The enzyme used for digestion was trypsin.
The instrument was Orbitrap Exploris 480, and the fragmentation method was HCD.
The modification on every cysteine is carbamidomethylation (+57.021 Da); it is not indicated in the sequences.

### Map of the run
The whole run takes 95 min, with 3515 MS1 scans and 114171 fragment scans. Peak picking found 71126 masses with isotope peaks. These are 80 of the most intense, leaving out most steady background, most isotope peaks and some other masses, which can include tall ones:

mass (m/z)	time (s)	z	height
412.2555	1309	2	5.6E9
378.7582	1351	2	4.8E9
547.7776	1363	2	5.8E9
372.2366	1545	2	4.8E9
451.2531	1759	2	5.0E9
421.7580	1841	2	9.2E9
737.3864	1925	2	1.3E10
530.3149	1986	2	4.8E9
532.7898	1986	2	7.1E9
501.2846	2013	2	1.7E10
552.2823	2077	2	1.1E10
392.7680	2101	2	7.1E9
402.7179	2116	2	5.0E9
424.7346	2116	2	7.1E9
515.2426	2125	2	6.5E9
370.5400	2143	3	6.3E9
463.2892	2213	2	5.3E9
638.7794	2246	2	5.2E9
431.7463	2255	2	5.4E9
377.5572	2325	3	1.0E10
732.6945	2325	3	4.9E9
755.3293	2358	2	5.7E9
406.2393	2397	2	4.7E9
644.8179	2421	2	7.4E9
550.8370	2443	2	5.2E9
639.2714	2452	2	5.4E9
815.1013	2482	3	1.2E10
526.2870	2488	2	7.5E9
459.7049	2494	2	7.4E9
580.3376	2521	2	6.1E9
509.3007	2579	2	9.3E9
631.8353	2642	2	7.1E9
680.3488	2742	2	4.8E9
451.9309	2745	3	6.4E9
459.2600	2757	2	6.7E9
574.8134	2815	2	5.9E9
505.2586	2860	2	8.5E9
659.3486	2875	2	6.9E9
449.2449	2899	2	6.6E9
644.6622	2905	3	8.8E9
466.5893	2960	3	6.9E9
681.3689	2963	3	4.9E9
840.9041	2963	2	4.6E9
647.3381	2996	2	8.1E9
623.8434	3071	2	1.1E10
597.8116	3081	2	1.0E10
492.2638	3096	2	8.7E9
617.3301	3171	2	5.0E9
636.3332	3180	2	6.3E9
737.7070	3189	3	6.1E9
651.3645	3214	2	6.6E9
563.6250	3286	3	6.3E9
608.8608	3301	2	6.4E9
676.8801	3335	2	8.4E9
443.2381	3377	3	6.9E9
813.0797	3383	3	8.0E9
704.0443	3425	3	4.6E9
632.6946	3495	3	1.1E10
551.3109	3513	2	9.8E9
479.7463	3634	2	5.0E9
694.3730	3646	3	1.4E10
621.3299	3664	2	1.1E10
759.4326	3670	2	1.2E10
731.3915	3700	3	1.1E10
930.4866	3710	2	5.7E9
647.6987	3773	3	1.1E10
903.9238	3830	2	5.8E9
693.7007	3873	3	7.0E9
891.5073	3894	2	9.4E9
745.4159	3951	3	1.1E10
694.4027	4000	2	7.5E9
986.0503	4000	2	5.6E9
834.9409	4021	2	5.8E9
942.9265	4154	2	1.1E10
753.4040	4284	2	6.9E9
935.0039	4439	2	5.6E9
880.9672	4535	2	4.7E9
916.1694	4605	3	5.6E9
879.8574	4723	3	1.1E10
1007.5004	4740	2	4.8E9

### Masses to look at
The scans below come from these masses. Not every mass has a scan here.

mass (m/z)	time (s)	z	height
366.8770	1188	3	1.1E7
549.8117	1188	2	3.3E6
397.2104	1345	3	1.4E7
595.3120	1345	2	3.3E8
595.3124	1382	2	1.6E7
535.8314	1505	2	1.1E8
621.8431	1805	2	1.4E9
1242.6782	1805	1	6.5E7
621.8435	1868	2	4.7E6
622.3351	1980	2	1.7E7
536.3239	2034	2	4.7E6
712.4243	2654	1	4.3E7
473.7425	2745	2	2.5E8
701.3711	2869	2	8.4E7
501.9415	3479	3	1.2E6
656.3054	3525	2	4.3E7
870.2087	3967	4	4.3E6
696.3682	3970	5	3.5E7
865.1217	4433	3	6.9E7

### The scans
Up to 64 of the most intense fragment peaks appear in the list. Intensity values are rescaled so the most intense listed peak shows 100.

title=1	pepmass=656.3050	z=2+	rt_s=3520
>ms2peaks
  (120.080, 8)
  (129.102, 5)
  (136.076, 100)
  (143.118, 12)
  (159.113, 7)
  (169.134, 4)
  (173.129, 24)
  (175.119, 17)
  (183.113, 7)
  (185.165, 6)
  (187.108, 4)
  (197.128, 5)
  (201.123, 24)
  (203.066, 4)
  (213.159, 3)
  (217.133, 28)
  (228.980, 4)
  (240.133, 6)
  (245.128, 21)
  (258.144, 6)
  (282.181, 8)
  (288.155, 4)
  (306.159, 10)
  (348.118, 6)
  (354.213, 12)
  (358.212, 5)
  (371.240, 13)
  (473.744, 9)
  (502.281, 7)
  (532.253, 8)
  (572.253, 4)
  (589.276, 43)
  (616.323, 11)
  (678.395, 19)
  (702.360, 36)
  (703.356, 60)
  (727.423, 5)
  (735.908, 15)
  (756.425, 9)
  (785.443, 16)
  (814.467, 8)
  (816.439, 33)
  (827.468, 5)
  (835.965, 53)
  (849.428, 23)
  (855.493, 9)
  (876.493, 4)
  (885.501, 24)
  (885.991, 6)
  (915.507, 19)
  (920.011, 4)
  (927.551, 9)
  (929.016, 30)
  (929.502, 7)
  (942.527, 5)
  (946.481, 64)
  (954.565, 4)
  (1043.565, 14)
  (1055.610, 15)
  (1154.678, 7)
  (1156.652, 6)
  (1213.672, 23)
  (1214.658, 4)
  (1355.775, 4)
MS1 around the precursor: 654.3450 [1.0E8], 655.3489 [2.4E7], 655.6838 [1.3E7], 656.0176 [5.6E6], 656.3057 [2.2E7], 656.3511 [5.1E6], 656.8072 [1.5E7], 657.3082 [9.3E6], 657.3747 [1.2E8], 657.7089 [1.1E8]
Match: DSYPFLGPEMR
Estimated probability: 99%
Assigned peaks: 136.076 (imm Y), 946.481 (y8), 589.276 (y5), 702.360 (y6), 849.428 (y7), 175.119 (y1), 306.159 (y2), 473.744 (y8^2+), 532.253 (y4), 120.080 (imm F), 348.118 (b3-H2O), 358.212 (internal PFL), 203.066 (b2), 572.253 (y5-NH3)

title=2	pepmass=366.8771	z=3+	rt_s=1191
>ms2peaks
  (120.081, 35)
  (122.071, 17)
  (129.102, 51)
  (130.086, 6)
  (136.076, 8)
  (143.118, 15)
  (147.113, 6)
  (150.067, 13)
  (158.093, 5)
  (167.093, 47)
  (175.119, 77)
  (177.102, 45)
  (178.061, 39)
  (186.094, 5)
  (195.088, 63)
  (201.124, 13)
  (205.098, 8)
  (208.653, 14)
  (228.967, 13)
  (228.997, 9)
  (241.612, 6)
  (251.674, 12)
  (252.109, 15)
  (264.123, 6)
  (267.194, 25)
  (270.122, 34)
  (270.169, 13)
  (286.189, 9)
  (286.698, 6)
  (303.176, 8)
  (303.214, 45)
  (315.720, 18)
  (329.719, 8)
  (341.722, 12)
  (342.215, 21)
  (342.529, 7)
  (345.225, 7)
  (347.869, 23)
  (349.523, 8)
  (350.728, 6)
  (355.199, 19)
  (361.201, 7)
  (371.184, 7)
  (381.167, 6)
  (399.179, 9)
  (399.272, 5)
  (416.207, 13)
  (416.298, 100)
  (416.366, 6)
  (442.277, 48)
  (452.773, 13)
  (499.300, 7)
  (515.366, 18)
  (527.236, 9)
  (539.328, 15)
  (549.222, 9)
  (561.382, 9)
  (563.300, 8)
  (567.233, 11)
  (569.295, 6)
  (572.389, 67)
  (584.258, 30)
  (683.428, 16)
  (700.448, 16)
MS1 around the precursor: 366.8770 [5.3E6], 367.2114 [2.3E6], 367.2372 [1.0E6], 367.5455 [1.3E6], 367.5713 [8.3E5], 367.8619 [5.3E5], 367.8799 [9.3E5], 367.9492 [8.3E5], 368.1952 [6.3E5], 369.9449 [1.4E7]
Match: GHGFQGVIKR
Estimated probability: 99%
Assigned peaks: 416.298 (y3), 175.119 (y1), 572.389 (y5), 195.088 (b2), 167.093 (a2), 177.102 (internal GF-CO), 303.214 (y2), 120.081 (imm F), 584.258 (b6), 347.869 (y9^3+), 342.215 (y6-NH3^2+), 515.366 (y4), 700.448 (y6), 252.109 (b3), 208.653 (y3^2+), 452.773 (y8^2+), 567.233 (b6-NH3), 527.236 (b5), 399.179 (b4), 286.189 (y2-NH3), 205.098 (internal GF), 371.184 (a4), 361.201 (p-NH3^3+), 286.698 (y5^2+), 264.123 (b5^2+), 350.728 (y6^2+), 381.167 (b4-H2O), 399.272 (y3-NH3), 158.093 (y1-NH3)

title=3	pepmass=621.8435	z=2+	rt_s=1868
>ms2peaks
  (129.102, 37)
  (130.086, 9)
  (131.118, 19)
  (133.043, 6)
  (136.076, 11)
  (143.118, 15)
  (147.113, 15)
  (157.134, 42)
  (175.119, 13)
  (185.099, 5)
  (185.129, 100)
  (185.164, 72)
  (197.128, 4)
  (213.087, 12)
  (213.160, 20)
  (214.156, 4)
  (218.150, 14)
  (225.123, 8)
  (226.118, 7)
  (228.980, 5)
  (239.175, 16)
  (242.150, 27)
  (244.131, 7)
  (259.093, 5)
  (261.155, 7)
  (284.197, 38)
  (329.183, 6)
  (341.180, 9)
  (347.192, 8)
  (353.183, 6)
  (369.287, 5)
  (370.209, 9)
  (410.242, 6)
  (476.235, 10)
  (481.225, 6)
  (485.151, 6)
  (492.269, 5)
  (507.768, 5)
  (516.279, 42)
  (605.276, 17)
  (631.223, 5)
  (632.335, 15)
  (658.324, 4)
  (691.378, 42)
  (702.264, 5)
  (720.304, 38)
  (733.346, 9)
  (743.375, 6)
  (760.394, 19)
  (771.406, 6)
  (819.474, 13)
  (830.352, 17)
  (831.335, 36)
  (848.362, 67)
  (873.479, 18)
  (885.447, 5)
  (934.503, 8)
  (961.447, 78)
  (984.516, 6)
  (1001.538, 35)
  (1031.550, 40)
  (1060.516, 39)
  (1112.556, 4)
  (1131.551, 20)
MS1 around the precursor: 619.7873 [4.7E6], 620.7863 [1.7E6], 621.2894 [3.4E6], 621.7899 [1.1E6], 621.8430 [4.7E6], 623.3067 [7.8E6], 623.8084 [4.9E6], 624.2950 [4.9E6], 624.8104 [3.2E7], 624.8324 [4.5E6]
Match: LQQLQSQLER
Estimated probability: 90%
Assigned peaks: 1001.538 (y8), 242.150 (b2), 760.394 (y6), 873.479 (y7), 632.335 (y5), 175.119 (y1), 370.209 (b3), 225.123 (b2-NH3), 984.516 (y8-NH3), 743.375 (y6-NH3), 353.183 (b3-NH3), 492.269 (y8-H2O^2+), 214.156 (a2)
Probably mixed in: LAVIQDEEEAK (2+, m/z 622.82): 147.113 (y1), 185.129 (b2), 218.150 (y2), 284.197 (b3), 347.192 (y3), 476.235 (y4), 605.276 (y5), 720.304 (y6), 848.362 (y7), 961.447 (y8), 1060.516 (y9), 1131.551 (y10)

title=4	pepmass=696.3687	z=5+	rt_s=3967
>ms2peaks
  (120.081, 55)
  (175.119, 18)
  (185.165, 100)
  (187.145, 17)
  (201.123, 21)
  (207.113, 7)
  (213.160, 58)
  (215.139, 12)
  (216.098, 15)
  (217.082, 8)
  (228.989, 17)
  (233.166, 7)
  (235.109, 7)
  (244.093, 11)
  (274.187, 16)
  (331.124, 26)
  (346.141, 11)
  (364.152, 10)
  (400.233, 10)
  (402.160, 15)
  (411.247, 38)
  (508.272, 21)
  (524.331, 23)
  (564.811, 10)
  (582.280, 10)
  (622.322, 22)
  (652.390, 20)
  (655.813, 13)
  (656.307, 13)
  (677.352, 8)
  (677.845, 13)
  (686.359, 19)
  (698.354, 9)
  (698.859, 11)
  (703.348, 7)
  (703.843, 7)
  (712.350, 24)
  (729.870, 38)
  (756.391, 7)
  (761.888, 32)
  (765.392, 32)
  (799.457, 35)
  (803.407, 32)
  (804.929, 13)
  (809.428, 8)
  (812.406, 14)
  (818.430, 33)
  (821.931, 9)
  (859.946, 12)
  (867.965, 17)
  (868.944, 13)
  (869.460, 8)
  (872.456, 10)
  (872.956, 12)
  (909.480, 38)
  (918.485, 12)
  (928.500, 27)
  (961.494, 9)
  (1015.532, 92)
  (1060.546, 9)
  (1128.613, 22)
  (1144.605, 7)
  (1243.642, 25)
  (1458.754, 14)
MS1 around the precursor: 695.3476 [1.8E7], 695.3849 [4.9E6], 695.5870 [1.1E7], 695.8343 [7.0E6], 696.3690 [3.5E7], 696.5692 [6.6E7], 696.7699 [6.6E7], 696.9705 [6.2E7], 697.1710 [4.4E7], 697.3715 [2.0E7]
Match: VLFSEVSPRPHDTGLVTLASQDISEFQIHVR
Estimated probability: 99%
Assigned peaks: 185.165 (a2), 1015.532 (y8), 213.160 (b2), 120.081 (imm F), 909.480 (b17-H2O^2+), 729.870 (y12^2+), 411.247 (y3), 799.457 (y6), 818.430 (b15^2+), 765.392 (y13^2+), 761.888 (b14^2+), 928.500 (y7), 331.124 (internal SQD), 1243.642 (y10), 524.331 (y4), 622.322 (y10^2+), 1128.613 (y9), 201.123 (internal VT), 652.390 (y5), 686.359 (y11^2+), 175.119 (y1), 867.965 (b16^2+), 187.145 (internal TL-CO), 274.187 (y2), 216.098 (internal SQ), 402.160 (internal ASQD), 677.845 (y11-NH3^2+), 872.956 (y15^2+ isotope), 918.485 (b17^2+), 215.139 (internal TL), 346.141 (internal FSE-H2O), 244.093 (internal QD), 400.233 (y6^2+), 564.811 (y9^2+), 364.152 (internal FSE), 872.456 (y15^2+), 821.931 (y14^2+), 677.352 (y11-H2O^2+), 809.428 (b15-H2O^2+), 217.082 (internal SE), 207.113 (internal FS-CO), 235.109 (internal FS), 756.391 (y13-H2O^2+)

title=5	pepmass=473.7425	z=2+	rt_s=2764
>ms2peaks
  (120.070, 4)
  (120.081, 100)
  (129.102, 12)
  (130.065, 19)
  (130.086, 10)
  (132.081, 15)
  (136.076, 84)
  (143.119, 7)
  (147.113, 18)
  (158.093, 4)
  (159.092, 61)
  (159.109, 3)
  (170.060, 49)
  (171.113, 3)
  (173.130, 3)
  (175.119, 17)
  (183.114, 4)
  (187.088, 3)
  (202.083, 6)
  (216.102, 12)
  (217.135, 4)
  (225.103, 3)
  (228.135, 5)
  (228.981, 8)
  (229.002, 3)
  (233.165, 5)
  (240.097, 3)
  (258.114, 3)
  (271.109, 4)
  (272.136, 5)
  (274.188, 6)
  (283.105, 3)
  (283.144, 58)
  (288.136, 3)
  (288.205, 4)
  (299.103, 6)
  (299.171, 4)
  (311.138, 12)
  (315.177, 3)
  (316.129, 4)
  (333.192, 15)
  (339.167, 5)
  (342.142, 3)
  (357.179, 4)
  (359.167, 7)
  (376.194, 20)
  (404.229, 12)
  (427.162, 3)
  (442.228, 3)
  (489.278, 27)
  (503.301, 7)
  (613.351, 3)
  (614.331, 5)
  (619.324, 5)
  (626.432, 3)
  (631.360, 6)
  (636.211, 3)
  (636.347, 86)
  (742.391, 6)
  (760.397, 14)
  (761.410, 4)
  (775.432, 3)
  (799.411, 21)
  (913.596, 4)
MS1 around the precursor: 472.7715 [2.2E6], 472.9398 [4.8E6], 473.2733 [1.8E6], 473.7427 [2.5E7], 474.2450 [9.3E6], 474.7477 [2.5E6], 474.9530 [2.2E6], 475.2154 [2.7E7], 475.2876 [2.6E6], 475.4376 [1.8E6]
Match: FYFLSNR
Estimated probability: 99%
Assigned peaks: 120.081 (imm F), 636.347 (y5), 136.076 (imm Y), 283.144 (a2), 489.278 (y4), 799.411 (y6), 376.194 (y3), 175.119 (y1), 311.138 (b2), 359.167 (y3-NH3), 202.083 (internal SN), 272.136 (y2-NH3), 619.324 (y5-NH3), 158.093 (y1-NH3)

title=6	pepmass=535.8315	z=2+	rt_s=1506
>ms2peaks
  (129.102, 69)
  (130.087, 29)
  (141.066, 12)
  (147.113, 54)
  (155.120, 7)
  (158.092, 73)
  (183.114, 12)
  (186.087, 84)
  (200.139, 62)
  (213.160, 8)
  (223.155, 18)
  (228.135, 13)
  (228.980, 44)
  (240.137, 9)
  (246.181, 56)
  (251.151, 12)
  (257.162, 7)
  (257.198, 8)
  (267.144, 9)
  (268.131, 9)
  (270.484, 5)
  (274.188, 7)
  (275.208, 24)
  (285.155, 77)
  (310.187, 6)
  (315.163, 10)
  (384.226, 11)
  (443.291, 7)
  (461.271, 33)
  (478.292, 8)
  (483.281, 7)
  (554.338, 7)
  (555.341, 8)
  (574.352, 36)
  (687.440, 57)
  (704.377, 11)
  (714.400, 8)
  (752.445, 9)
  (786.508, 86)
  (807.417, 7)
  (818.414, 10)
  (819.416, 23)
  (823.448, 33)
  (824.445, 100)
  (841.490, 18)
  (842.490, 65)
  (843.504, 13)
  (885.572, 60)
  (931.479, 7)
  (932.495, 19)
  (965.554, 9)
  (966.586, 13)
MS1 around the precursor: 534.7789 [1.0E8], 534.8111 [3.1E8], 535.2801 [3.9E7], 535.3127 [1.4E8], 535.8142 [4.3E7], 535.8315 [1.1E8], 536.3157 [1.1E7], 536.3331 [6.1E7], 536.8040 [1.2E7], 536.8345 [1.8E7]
Match: NAVVILGEKK
Estimated probability: 99%
Assigned peaks: 786.508 (y7), 186.087 (b2), 285.155 (b3), 158.092 (a2), 129.102 (y1-H2O), 885.572 (y8), 687.440 (y6), 147.113 (y1), 574.352 (y5), 461.271 (y4), 130.087 (y1-NH3), 275.208 (y2), 384.226 (b4), 267.144 (b3-H2O), 268.131 (b3-NH3), 213.160 (internal VI), 257.198 (y2-H2O), 257.162 (a3), 443.291 (y8^2+)

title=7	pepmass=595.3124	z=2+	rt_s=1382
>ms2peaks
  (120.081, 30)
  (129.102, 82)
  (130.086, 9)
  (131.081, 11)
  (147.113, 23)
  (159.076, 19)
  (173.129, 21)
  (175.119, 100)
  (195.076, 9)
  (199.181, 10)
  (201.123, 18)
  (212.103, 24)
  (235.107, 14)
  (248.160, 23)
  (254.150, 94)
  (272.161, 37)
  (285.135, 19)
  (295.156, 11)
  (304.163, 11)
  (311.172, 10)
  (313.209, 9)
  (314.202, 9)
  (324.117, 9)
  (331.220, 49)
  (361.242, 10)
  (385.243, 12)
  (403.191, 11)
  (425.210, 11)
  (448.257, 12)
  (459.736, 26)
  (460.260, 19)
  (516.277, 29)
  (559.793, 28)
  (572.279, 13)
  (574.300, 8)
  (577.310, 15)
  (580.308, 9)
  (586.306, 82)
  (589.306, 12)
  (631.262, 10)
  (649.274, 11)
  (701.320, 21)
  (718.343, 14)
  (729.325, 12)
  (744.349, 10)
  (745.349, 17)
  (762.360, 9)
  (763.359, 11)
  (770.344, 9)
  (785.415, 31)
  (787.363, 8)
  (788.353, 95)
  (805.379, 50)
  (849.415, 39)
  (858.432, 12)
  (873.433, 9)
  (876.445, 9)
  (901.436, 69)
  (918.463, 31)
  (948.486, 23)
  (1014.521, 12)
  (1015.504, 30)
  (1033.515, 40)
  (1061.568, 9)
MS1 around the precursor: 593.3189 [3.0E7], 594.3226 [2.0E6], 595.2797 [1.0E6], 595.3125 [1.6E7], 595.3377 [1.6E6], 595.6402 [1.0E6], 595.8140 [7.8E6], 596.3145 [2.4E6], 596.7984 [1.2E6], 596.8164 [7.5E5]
Match: none found

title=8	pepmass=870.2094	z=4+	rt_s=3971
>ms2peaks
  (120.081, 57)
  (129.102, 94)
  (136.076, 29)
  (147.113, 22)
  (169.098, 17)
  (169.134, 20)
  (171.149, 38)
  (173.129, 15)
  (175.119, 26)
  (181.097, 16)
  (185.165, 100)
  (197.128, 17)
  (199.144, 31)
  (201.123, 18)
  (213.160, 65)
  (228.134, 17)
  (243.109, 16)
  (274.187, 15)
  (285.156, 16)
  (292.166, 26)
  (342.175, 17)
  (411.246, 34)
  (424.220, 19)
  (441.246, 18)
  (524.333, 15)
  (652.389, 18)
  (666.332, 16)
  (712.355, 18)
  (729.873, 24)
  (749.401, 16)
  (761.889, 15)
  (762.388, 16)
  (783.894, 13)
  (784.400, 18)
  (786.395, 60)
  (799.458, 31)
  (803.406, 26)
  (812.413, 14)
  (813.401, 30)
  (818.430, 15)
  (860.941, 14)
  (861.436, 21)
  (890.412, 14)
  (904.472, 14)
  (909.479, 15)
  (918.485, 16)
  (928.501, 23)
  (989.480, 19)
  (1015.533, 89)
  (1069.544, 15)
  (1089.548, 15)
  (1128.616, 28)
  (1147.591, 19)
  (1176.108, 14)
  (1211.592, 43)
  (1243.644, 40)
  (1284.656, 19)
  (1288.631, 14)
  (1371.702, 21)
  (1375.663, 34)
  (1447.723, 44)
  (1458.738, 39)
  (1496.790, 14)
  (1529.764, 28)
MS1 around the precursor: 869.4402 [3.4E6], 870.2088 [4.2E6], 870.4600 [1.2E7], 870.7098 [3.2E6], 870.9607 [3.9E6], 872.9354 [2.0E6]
The same neutral mass as scan 4, in a different charge state and at about the same time. The peaks in common include scan 4's y4, y5, y6, y7, y8, y9, y10 and y12^2+.
Match: VLFSEVSPRPHDTGLVTLASQDISEFQIHVR
Estimated probability: 99%
Assigned peaks: 185.165 (a2), 1015.533 (y8), 213.160 (b2), 120.081 (imm F), 1447.723 (b13-H2O), 1243.644 (y10), 1458.738 (y12), 411.246 (y3), 799.458 (y6), 1128.616 (y9), 1529.764 (y13), 175.119 (y1), 729.873 (y12^2+), 928.501 (y7), 1371.702 (y11), 201.123 (internal VT), 652.389 (y5), 762.388 (b14^2+ isotope), 918.485 (b17^2+), 818.430 (b15^2+), 909.479 (b17-H2O^2+), 274.187 (y2), 761.889 (b14^2+), 524.333 (y4), 173.129 (internal VT-CO)

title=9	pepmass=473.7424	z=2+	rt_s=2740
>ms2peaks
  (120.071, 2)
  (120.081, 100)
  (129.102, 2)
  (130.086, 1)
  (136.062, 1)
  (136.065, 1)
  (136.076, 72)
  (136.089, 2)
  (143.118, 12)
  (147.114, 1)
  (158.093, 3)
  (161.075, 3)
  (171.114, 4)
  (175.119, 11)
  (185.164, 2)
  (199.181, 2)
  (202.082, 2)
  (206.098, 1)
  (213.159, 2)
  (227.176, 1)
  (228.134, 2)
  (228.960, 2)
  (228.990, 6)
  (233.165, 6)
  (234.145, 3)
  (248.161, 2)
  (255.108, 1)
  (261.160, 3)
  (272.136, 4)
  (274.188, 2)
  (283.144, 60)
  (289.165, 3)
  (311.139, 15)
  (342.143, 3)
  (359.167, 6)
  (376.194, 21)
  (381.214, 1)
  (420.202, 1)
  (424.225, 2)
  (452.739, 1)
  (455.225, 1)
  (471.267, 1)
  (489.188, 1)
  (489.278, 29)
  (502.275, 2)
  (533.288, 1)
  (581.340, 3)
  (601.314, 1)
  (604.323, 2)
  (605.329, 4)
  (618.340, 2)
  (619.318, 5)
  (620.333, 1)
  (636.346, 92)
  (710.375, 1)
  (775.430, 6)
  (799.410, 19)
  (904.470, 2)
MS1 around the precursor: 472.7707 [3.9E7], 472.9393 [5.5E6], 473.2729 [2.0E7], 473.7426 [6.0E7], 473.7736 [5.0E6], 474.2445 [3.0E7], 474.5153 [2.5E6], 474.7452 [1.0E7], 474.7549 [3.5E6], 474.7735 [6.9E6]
Same precursor as scan 5 and at about the same time. Shared peaks include scan 5's b2, y1, y3, y4, y5 and y6.
Match: FYFLSNR
Estimated probability: 99%
Assigned peaks: 120.081 (imm F), 636.346 (y5), 136.076 (imm Y), 283.144 (a2), 489.278 (y4), 376.194 (y3), 799.410 (y6), 311.139 (b2), 175.119 (y1), 359.167 (y3-NH3), 233.165 (internal FL-CO), 619.318 (y5-NH3), 272.136 (y2-NH3), 158.093 (y1-NH3), 289.165 (y2), 261.160 (internal FL), 202.082 (internal SN), 618.340 (y5-H2O), 424.225 (internal YFL), 471.267 (y4-H2O)
Probably mixed in: GIGLAIMNR (2+, m/z 472.77): 171.114 (b2), 228.134 (b3), 420.202 (y3), 533.288 (y4), 604.323 (y5)

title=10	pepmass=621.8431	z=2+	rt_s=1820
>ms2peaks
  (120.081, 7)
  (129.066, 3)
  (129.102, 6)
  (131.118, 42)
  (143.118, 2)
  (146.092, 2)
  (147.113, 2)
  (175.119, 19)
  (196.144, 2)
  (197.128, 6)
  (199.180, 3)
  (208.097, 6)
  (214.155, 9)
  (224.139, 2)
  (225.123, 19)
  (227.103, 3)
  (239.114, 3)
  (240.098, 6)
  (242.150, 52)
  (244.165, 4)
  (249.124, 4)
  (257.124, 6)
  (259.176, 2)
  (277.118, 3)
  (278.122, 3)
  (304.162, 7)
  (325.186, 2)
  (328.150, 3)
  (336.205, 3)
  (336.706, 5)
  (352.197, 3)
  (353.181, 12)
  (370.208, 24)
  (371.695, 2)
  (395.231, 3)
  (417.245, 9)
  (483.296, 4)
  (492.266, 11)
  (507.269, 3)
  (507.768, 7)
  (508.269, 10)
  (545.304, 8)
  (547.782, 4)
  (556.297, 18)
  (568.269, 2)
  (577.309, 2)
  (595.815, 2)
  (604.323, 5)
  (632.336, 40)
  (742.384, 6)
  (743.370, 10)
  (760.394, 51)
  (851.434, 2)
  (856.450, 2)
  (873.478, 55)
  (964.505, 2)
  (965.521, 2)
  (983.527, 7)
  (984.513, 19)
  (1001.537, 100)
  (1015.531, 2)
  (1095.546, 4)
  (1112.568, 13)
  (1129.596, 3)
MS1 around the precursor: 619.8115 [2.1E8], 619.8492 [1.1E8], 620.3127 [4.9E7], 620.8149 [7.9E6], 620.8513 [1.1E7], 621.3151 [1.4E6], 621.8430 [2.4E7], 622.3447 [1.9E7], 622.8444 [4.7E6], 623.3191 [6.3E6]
Same precursor as scan 3. The peaks in common include scan 3's b2, b3, y1, y5, y6, y7 and y8.
Match: LQQLQSQLER
Estimated probability: 99%
Assigned peaks: 1001.537 (y8), 873.478 (y7), 242.150 (b2), 760.394 (y6), 632.336 (y5), 370.208 (b3), 175.119 (y1), 225.123 (b2-NH3), 984.513 (y8-NH3), 556.297 (y9-H2O^2+), 1112.568 (y9-NH3), 353.181 (b3-NH3), 492.266 (y8-H2O^2+), 743.370 (y6-NH3), 214.155 (a2), 417.245 (y3), 545.304 (y4), 304.162 (y2), 983.527 (y8-H2O), 257.124 (internal QQ), 742.384 (y6-H2O), 483.296 (b4), 1129.596 (y9), 352.197 (b3-H2O), 371.695 (y6-H2O^2+), 856.450 (y7-NH3), 224.139 (b2-H2O)

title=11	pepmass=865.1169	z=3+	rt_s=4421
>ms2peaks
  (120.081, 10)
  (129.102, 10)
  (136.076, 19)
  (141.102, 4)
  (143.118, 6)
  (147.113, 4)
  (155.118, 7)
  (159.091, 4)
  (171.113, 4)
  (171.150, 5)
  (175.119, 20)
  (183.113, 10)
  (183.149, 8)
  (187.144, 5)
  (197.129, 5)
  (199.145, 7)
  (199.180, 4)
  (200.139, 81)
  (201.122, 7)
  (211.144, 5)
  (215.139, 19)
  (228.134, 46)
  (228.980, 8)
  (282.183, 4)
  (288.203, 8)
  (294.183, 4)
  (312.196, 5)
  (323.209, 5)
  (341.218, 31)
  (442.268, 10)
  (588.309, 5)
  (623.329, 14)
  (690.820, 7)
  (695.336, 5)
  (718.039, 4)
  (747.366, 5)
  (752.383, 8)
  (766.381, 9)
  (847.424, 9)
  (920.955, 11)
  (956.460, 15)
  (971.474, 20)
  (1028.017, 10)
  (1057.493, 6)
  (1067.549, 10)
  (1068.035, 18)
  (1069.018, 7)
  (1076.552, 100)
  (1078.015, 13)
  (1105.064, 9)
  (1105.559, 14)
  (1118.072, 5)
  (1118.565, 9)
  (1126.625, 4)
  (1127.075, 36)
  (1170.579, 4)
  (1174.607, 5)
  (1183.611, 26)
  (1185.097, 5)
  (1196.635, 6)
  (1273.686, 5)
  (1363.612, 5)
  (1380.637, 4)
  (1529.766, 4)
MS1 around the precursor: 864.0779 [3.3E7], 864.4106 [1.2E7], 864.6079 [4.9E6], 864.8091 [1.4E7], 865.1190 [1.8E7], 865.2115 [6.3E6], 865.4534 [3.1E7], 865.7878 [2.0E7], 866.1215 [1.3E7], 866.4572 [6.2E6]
Match: NLLTPLTFSLIHATDFADRYER
Estimated probability: 99%
Assigned peaks: 1076.552 (y18^2+), 200.139 (a2), 228.134 (b2), 1127.075 (y19^2+), 341.218 (b3), 1183.611 (y20^2+), 175.119 (y1), 971.474 (y16^2+), 136.076 (imm Y), 215.139 (internal LT), 1068.035 (y18-NH3^2+), 956.460 (y7), 623.329 (y4), 920.955 (y15^2+), 442.268 (b4), 183.113 (internal SL-H2O), 1067.549 (y18-H2O^2+), 120.081 (imm F), 1028.017 (y17^2+), 847.424 (y14^2+), 1118.565 (y19-NH3^2+), 183.149 (internal PL-CO), 201.122 (internal SL), 690.820 (y11^2+), 211.144 (internal PL), 1363.612 (y11-NH3), 187.144 (internal LT-CO), 1118.072 (y19-H2O^2+), 1174.607 (y20-H2O^2+), 747.366 (y12^2+), 323.209 (b3-H2O), 197.129 (internal LT-H2O), 1380.637 (y11)

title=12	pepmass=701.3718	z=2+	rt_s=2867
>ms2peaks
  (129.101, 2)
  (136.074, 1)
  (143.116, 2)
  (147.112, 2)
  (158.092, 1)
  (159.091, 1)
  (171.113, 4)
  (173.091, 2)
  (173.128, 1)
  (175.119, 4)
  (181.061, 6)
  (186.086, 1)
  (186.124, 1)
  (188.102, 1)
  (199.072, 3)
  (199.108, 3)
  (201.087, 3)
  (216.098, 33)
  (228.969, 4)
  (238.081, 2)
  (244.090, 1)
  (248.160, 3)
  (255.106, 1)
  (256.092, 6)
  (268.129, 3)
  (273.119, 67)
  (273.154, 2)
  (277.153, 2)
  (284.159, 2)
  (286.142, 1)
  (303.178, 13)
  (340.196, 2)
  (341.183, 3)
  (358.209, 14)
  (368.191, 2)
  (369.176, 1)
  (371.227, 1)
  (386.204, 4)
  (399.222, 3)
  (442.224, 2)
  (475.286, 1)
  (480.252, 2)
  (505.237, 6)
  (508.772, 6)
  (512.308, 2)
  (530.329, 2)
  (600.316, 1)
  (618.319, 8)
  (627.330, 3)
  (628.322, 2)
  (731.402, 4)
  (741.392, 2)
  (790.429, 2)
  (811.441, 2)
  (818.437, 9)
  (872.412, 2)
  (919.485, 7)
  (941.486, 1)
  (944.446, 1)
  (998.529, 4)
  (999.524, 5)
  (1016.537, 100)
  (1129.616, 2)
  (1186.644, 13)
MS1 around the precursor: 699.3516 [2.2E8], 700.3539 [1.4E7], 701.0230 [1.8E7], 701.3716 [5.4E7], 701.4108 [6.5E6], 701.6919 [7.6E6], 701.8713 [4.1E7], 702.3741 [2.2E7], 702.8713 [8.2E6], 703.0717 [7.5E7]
Match: SQGLPTTVISDAGR
Estimated probability: 99%
Assigned peaks: 1016.537 (y10), 273.119 (b3), 216.098 (b2), 358.209 (a4), 1186.644 (y12), 303.178 (y3), 818.437 (y8), 618.319 (y6), 919.485 (y9), 256.092 (b3-NH3), 505.237 (y5), 508.772 (y10^2+), 999.524 (y10-H2O isotope), 386.204 (b4), 998.529 (y10-H2O), 175.119 (y1), 171.113 (internal GL), 199.072 (b2-NH3), 199.108 (internal PT), 399.222 (internal PTTV), 1129.616 (y11), 143.116 (internal GL-CO), 512.308 (internal PTTVI), 368.191 (b4-H2O), 186.086 (internal QG), 600.316 (y6-H2O), 158.092 (y1-NH3), 255.106 (b3-H2O), 188.102 (a2), 369.176 (b4-NH3)
Probably mixed in: SGVVHFIAENEQDSINITK (3+, m/z 701.02): 147.112 (y1), 248.160 (y2), 475.286 (y4), 627.330 (b6), 790.429 (y7), 811.441 (b8)

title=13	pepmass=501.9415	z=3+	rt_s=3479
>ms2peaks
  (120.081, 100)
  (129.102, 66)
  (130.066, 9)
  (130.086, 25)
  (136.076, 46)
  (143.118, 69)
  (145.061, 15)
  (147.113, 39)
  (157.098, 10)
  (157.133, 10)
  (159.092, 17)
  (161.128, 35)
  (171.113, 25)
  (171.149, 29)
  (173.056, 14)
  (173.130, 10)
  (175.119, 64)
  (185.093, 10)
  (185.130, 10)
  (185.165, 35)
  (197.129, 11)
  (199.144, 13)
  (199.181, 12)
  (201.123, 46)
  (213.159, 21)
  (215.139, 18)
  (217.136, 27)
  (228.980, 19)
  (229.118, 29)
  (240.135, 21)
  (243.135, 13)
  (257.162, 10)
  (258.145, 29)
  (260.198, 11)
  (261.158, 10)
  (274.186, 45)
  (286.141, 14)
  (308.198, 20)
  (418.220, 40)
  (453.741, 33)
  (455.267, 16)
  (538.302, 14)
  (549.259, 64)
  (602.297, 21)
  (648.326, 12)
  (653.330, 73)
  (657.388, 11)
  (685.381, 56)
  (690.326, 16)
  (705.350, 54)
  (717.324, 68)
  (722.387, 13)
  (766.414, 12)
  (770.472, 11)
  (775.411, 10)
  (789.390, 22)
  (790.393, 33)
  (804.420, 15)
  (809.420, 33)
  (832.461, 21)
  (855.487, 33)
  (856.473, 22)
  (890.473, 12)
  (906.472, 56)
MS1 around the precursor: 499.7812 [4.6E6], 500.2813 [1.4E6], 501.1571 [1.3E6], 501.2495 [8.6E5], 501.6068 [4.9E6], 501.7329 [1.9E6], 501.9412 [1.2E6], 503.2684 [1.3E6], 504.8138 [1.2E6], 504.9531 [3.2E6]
Match: MRVGLAGLGVMGWR as its M+1 isotope
Estimated probability: 90%
Assigned peaks: 549.259 (y4), 175.119 (y1), 685.381 (b7), 705.350 (y6), 418.220 (y3), 855.487 (b9), 159.092 (imm W), 648.326 (y5), 657.388 (a7)

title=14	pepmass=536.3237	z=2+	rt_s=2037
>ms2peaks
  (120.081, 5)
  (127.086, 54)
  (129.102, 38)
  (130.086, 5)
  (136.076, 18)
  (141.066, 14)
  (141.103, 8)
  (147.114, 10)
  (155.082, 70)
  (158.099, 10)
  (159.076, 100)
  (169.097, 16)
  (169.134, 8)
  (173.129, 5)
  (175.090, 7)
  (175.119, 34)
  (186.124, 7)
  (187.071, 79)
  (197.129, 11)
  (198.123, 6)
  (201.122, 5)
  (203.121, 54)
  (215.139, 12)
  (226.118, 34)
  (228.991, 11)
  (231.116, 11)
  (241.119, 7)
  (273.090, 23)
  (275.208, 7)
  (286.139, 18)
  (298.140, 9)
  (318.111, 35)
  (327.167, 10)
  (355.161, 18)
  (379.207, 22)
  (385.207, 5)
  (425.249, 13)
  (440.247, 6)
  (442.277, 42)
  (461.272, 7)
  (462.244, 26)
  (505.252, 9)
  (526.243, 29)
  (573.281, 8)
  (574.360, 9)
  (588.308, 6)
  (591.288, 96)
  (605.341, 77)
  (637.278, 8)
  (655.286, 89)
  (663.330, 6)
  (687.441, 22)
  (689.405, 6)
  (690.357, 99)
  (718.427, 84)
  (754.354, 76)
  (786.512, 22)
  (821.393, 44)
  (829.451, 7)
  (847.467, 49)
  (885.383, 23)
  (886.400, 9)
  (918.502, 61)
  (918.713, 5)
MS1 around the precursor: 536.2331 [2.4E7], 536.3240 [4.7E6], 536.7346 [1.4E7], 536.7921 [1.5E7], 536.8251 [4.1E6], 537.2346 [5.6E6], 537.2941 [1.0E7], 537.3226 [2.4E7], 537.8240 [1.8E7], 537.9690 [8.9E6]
Compared with scan 6, this peptide measures about 0.98 Da heavier. Shared peaks include that scan's y1, y2, y4, y5, y6 and y7. Moved by the same mass: that scan's b2 to 187.071, b3 to 286.139, b4 to 385.207.
Match: N[+0.9840]AVVILGEKK
Estimated probability: 90%
Assigned peaks: 159.076 (a2), 187.071 (b2), 129.102 (y1-H2O), 687.441 (y6), 786.512 (y7), 286.139 (b3), 147.114 (y1), 574.360 (y5), 461.272 (y4), 275.208 (y2), 130.086 (y1-NH3), 385.207 (b4)

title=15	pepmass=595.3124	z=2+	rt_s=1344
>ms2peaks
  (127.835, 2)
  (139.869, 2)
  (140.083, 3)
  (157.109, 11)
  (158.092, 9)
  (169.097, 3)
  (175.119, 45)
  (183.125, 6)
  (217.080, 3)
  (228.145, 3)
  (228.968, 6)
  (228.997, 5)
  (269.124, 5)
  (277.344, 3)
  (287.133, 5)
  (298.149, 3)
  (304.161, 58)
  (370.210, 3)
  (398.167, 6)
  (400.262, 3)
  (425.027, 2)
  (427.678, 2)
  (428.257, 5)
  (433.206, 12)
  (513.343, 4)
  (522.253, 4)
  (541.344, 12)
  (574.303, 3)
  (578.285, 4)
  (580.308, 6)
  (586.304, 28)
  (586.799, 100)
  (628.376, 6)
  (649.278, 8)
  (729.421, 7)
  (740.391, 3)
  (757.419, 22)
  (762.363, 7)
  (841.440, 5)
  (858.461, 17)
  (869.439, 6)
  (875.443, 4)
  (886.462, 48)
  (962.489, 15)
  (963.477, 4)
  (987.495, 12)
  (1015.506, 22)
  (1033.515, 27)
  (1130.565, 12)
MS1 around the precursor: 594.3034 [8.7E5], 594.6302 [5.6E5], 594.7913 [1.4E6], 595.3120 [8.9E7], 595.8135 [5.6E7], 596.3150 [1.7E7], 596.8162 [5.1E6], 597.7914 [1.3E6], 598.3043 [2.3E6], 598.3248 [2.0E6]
Match: RASILSEEER
Estimated probability: 99%
Assigned peaks: 586.799 (p-NH3^2+), 304.161 (y2), 886.462 (b8), 175.119 (y1), 586.304 (p-H2O^2+), 1033.515 (y9), 757.419 (b7), 1015.506 (b9), 433.206 (y3), 541.344 (b5), 157.109 (y1-H2O), 158.092 (y1-NH3), 649.278 (y5), 729.421 (a7), 762.363 (y6), 628.376 (b6), 869.439 (b8-NH3), 428.257 (b4), 287.133 (y2-NH3), 875.443 (y7), 370.210 (b7-H2O^2+), 228.145 (b2), 740.391 (b7-NH3), 298.149 (b3-NH3), 217.080 (internal SE)

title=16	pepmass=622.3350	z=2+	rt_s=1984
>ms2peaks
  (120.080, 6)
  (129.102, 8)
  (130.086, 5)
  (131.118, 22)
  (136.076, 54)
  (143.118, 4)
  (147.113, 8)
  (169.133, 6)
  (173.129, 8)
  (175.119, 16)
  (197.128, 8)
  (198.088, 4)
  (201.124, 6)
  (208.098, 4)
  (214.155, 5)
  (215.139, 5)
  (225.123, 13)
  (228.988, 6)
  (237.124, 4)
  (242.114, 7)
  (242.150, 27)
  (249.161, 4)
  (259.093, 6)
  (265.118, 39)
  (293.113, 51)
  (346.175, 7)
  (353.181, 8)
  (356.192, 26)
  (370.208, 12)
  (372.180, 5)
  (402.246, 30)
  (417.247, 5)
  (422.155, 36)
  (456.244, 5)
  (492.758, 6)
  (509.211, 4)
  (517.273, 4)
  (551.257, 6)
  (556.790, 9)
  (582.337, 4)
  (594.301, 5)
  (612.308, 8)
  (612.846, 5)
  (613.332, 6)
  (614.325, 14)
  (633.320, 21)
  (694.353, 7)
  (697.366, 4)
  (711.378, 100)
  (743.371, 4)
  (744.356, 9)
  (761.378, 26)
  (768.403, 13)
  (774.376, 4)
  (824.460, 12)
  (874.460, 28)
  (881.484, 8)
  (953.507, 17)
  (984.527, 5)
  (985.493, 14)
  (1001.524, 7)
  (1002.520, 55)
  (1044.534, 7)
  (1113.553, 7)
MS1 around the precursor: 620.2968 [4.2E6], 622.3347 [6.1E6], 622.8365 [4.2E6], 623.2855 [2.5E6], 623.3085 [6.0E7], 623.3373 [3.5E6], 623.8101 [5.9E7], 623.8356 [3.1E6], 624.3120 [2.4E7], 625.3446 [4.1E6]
Relative to scan 3, the neutral mass is about 0.98 Da heavier. Recurring here: scan 3's b2, b3 and y1. Moved by the same mass: scan 3's y5 to 633.320, y6 to 761.378, y7 to 874.460, y8 to 1002.520.
Match: LQQLQSQ[+0.9840]LER
Estimated probability: 95%
Assigned peaks: 1002.520 (y8), 874.460 (y7), 242.150 (b2), 761.378 (y6), 633.320 (y5), 175.119 (y1), 985.493 (y8-NH3), 225.123 (b2-NH3), 370.208 (b3), 556.790 (y9-H2O^2+), 744.356 (y6-NH3), 353.181 (b3-NH3), 1113.553 (y9-NH3), 613.332 (p-H2O^2+), 492.758 (y8-H2O^2+), 417.247 (y3), 214.155 (a2), 743.371 (y6-H2O)

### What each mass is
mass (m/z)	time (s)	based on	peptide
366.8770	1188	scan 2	GHGFQGVIKR
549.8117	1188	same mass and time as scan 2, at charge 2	GHGFQGVIKR
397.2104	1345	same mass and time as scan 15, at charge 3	RASILSEEER
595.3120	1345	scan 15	RASILSEEER
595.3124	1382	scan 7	unknown
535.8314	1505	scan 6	NAVVILGEKK
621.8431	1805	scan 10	LQQLQSQLER
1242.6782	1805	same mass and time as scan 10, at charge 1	LQQLQSQLER
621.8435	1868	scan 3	LQQLQSQLER
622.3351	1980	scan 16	LQQLQSQ[+0.9840]LER
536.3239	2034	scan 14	N[+0.9840]AVVILGEKK
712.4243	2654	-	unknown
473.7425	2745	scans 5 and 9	FYFLSNR
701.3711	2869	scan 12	SQGLPTTVISDAGR
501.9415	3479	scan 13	MRVGLAGLGVMGWR as its M+1 isotope
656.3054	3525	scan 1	DSYPFLGPEMR
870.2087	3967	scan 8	VLFSEVSPRPHDTGLVTLASQDISEFQIHVR
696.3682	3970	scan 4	VLFSEVSPRPHDTGLVTLASQDISEFQIHVR
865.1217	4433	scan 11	NLLTPLTFSLIHATDFADRYER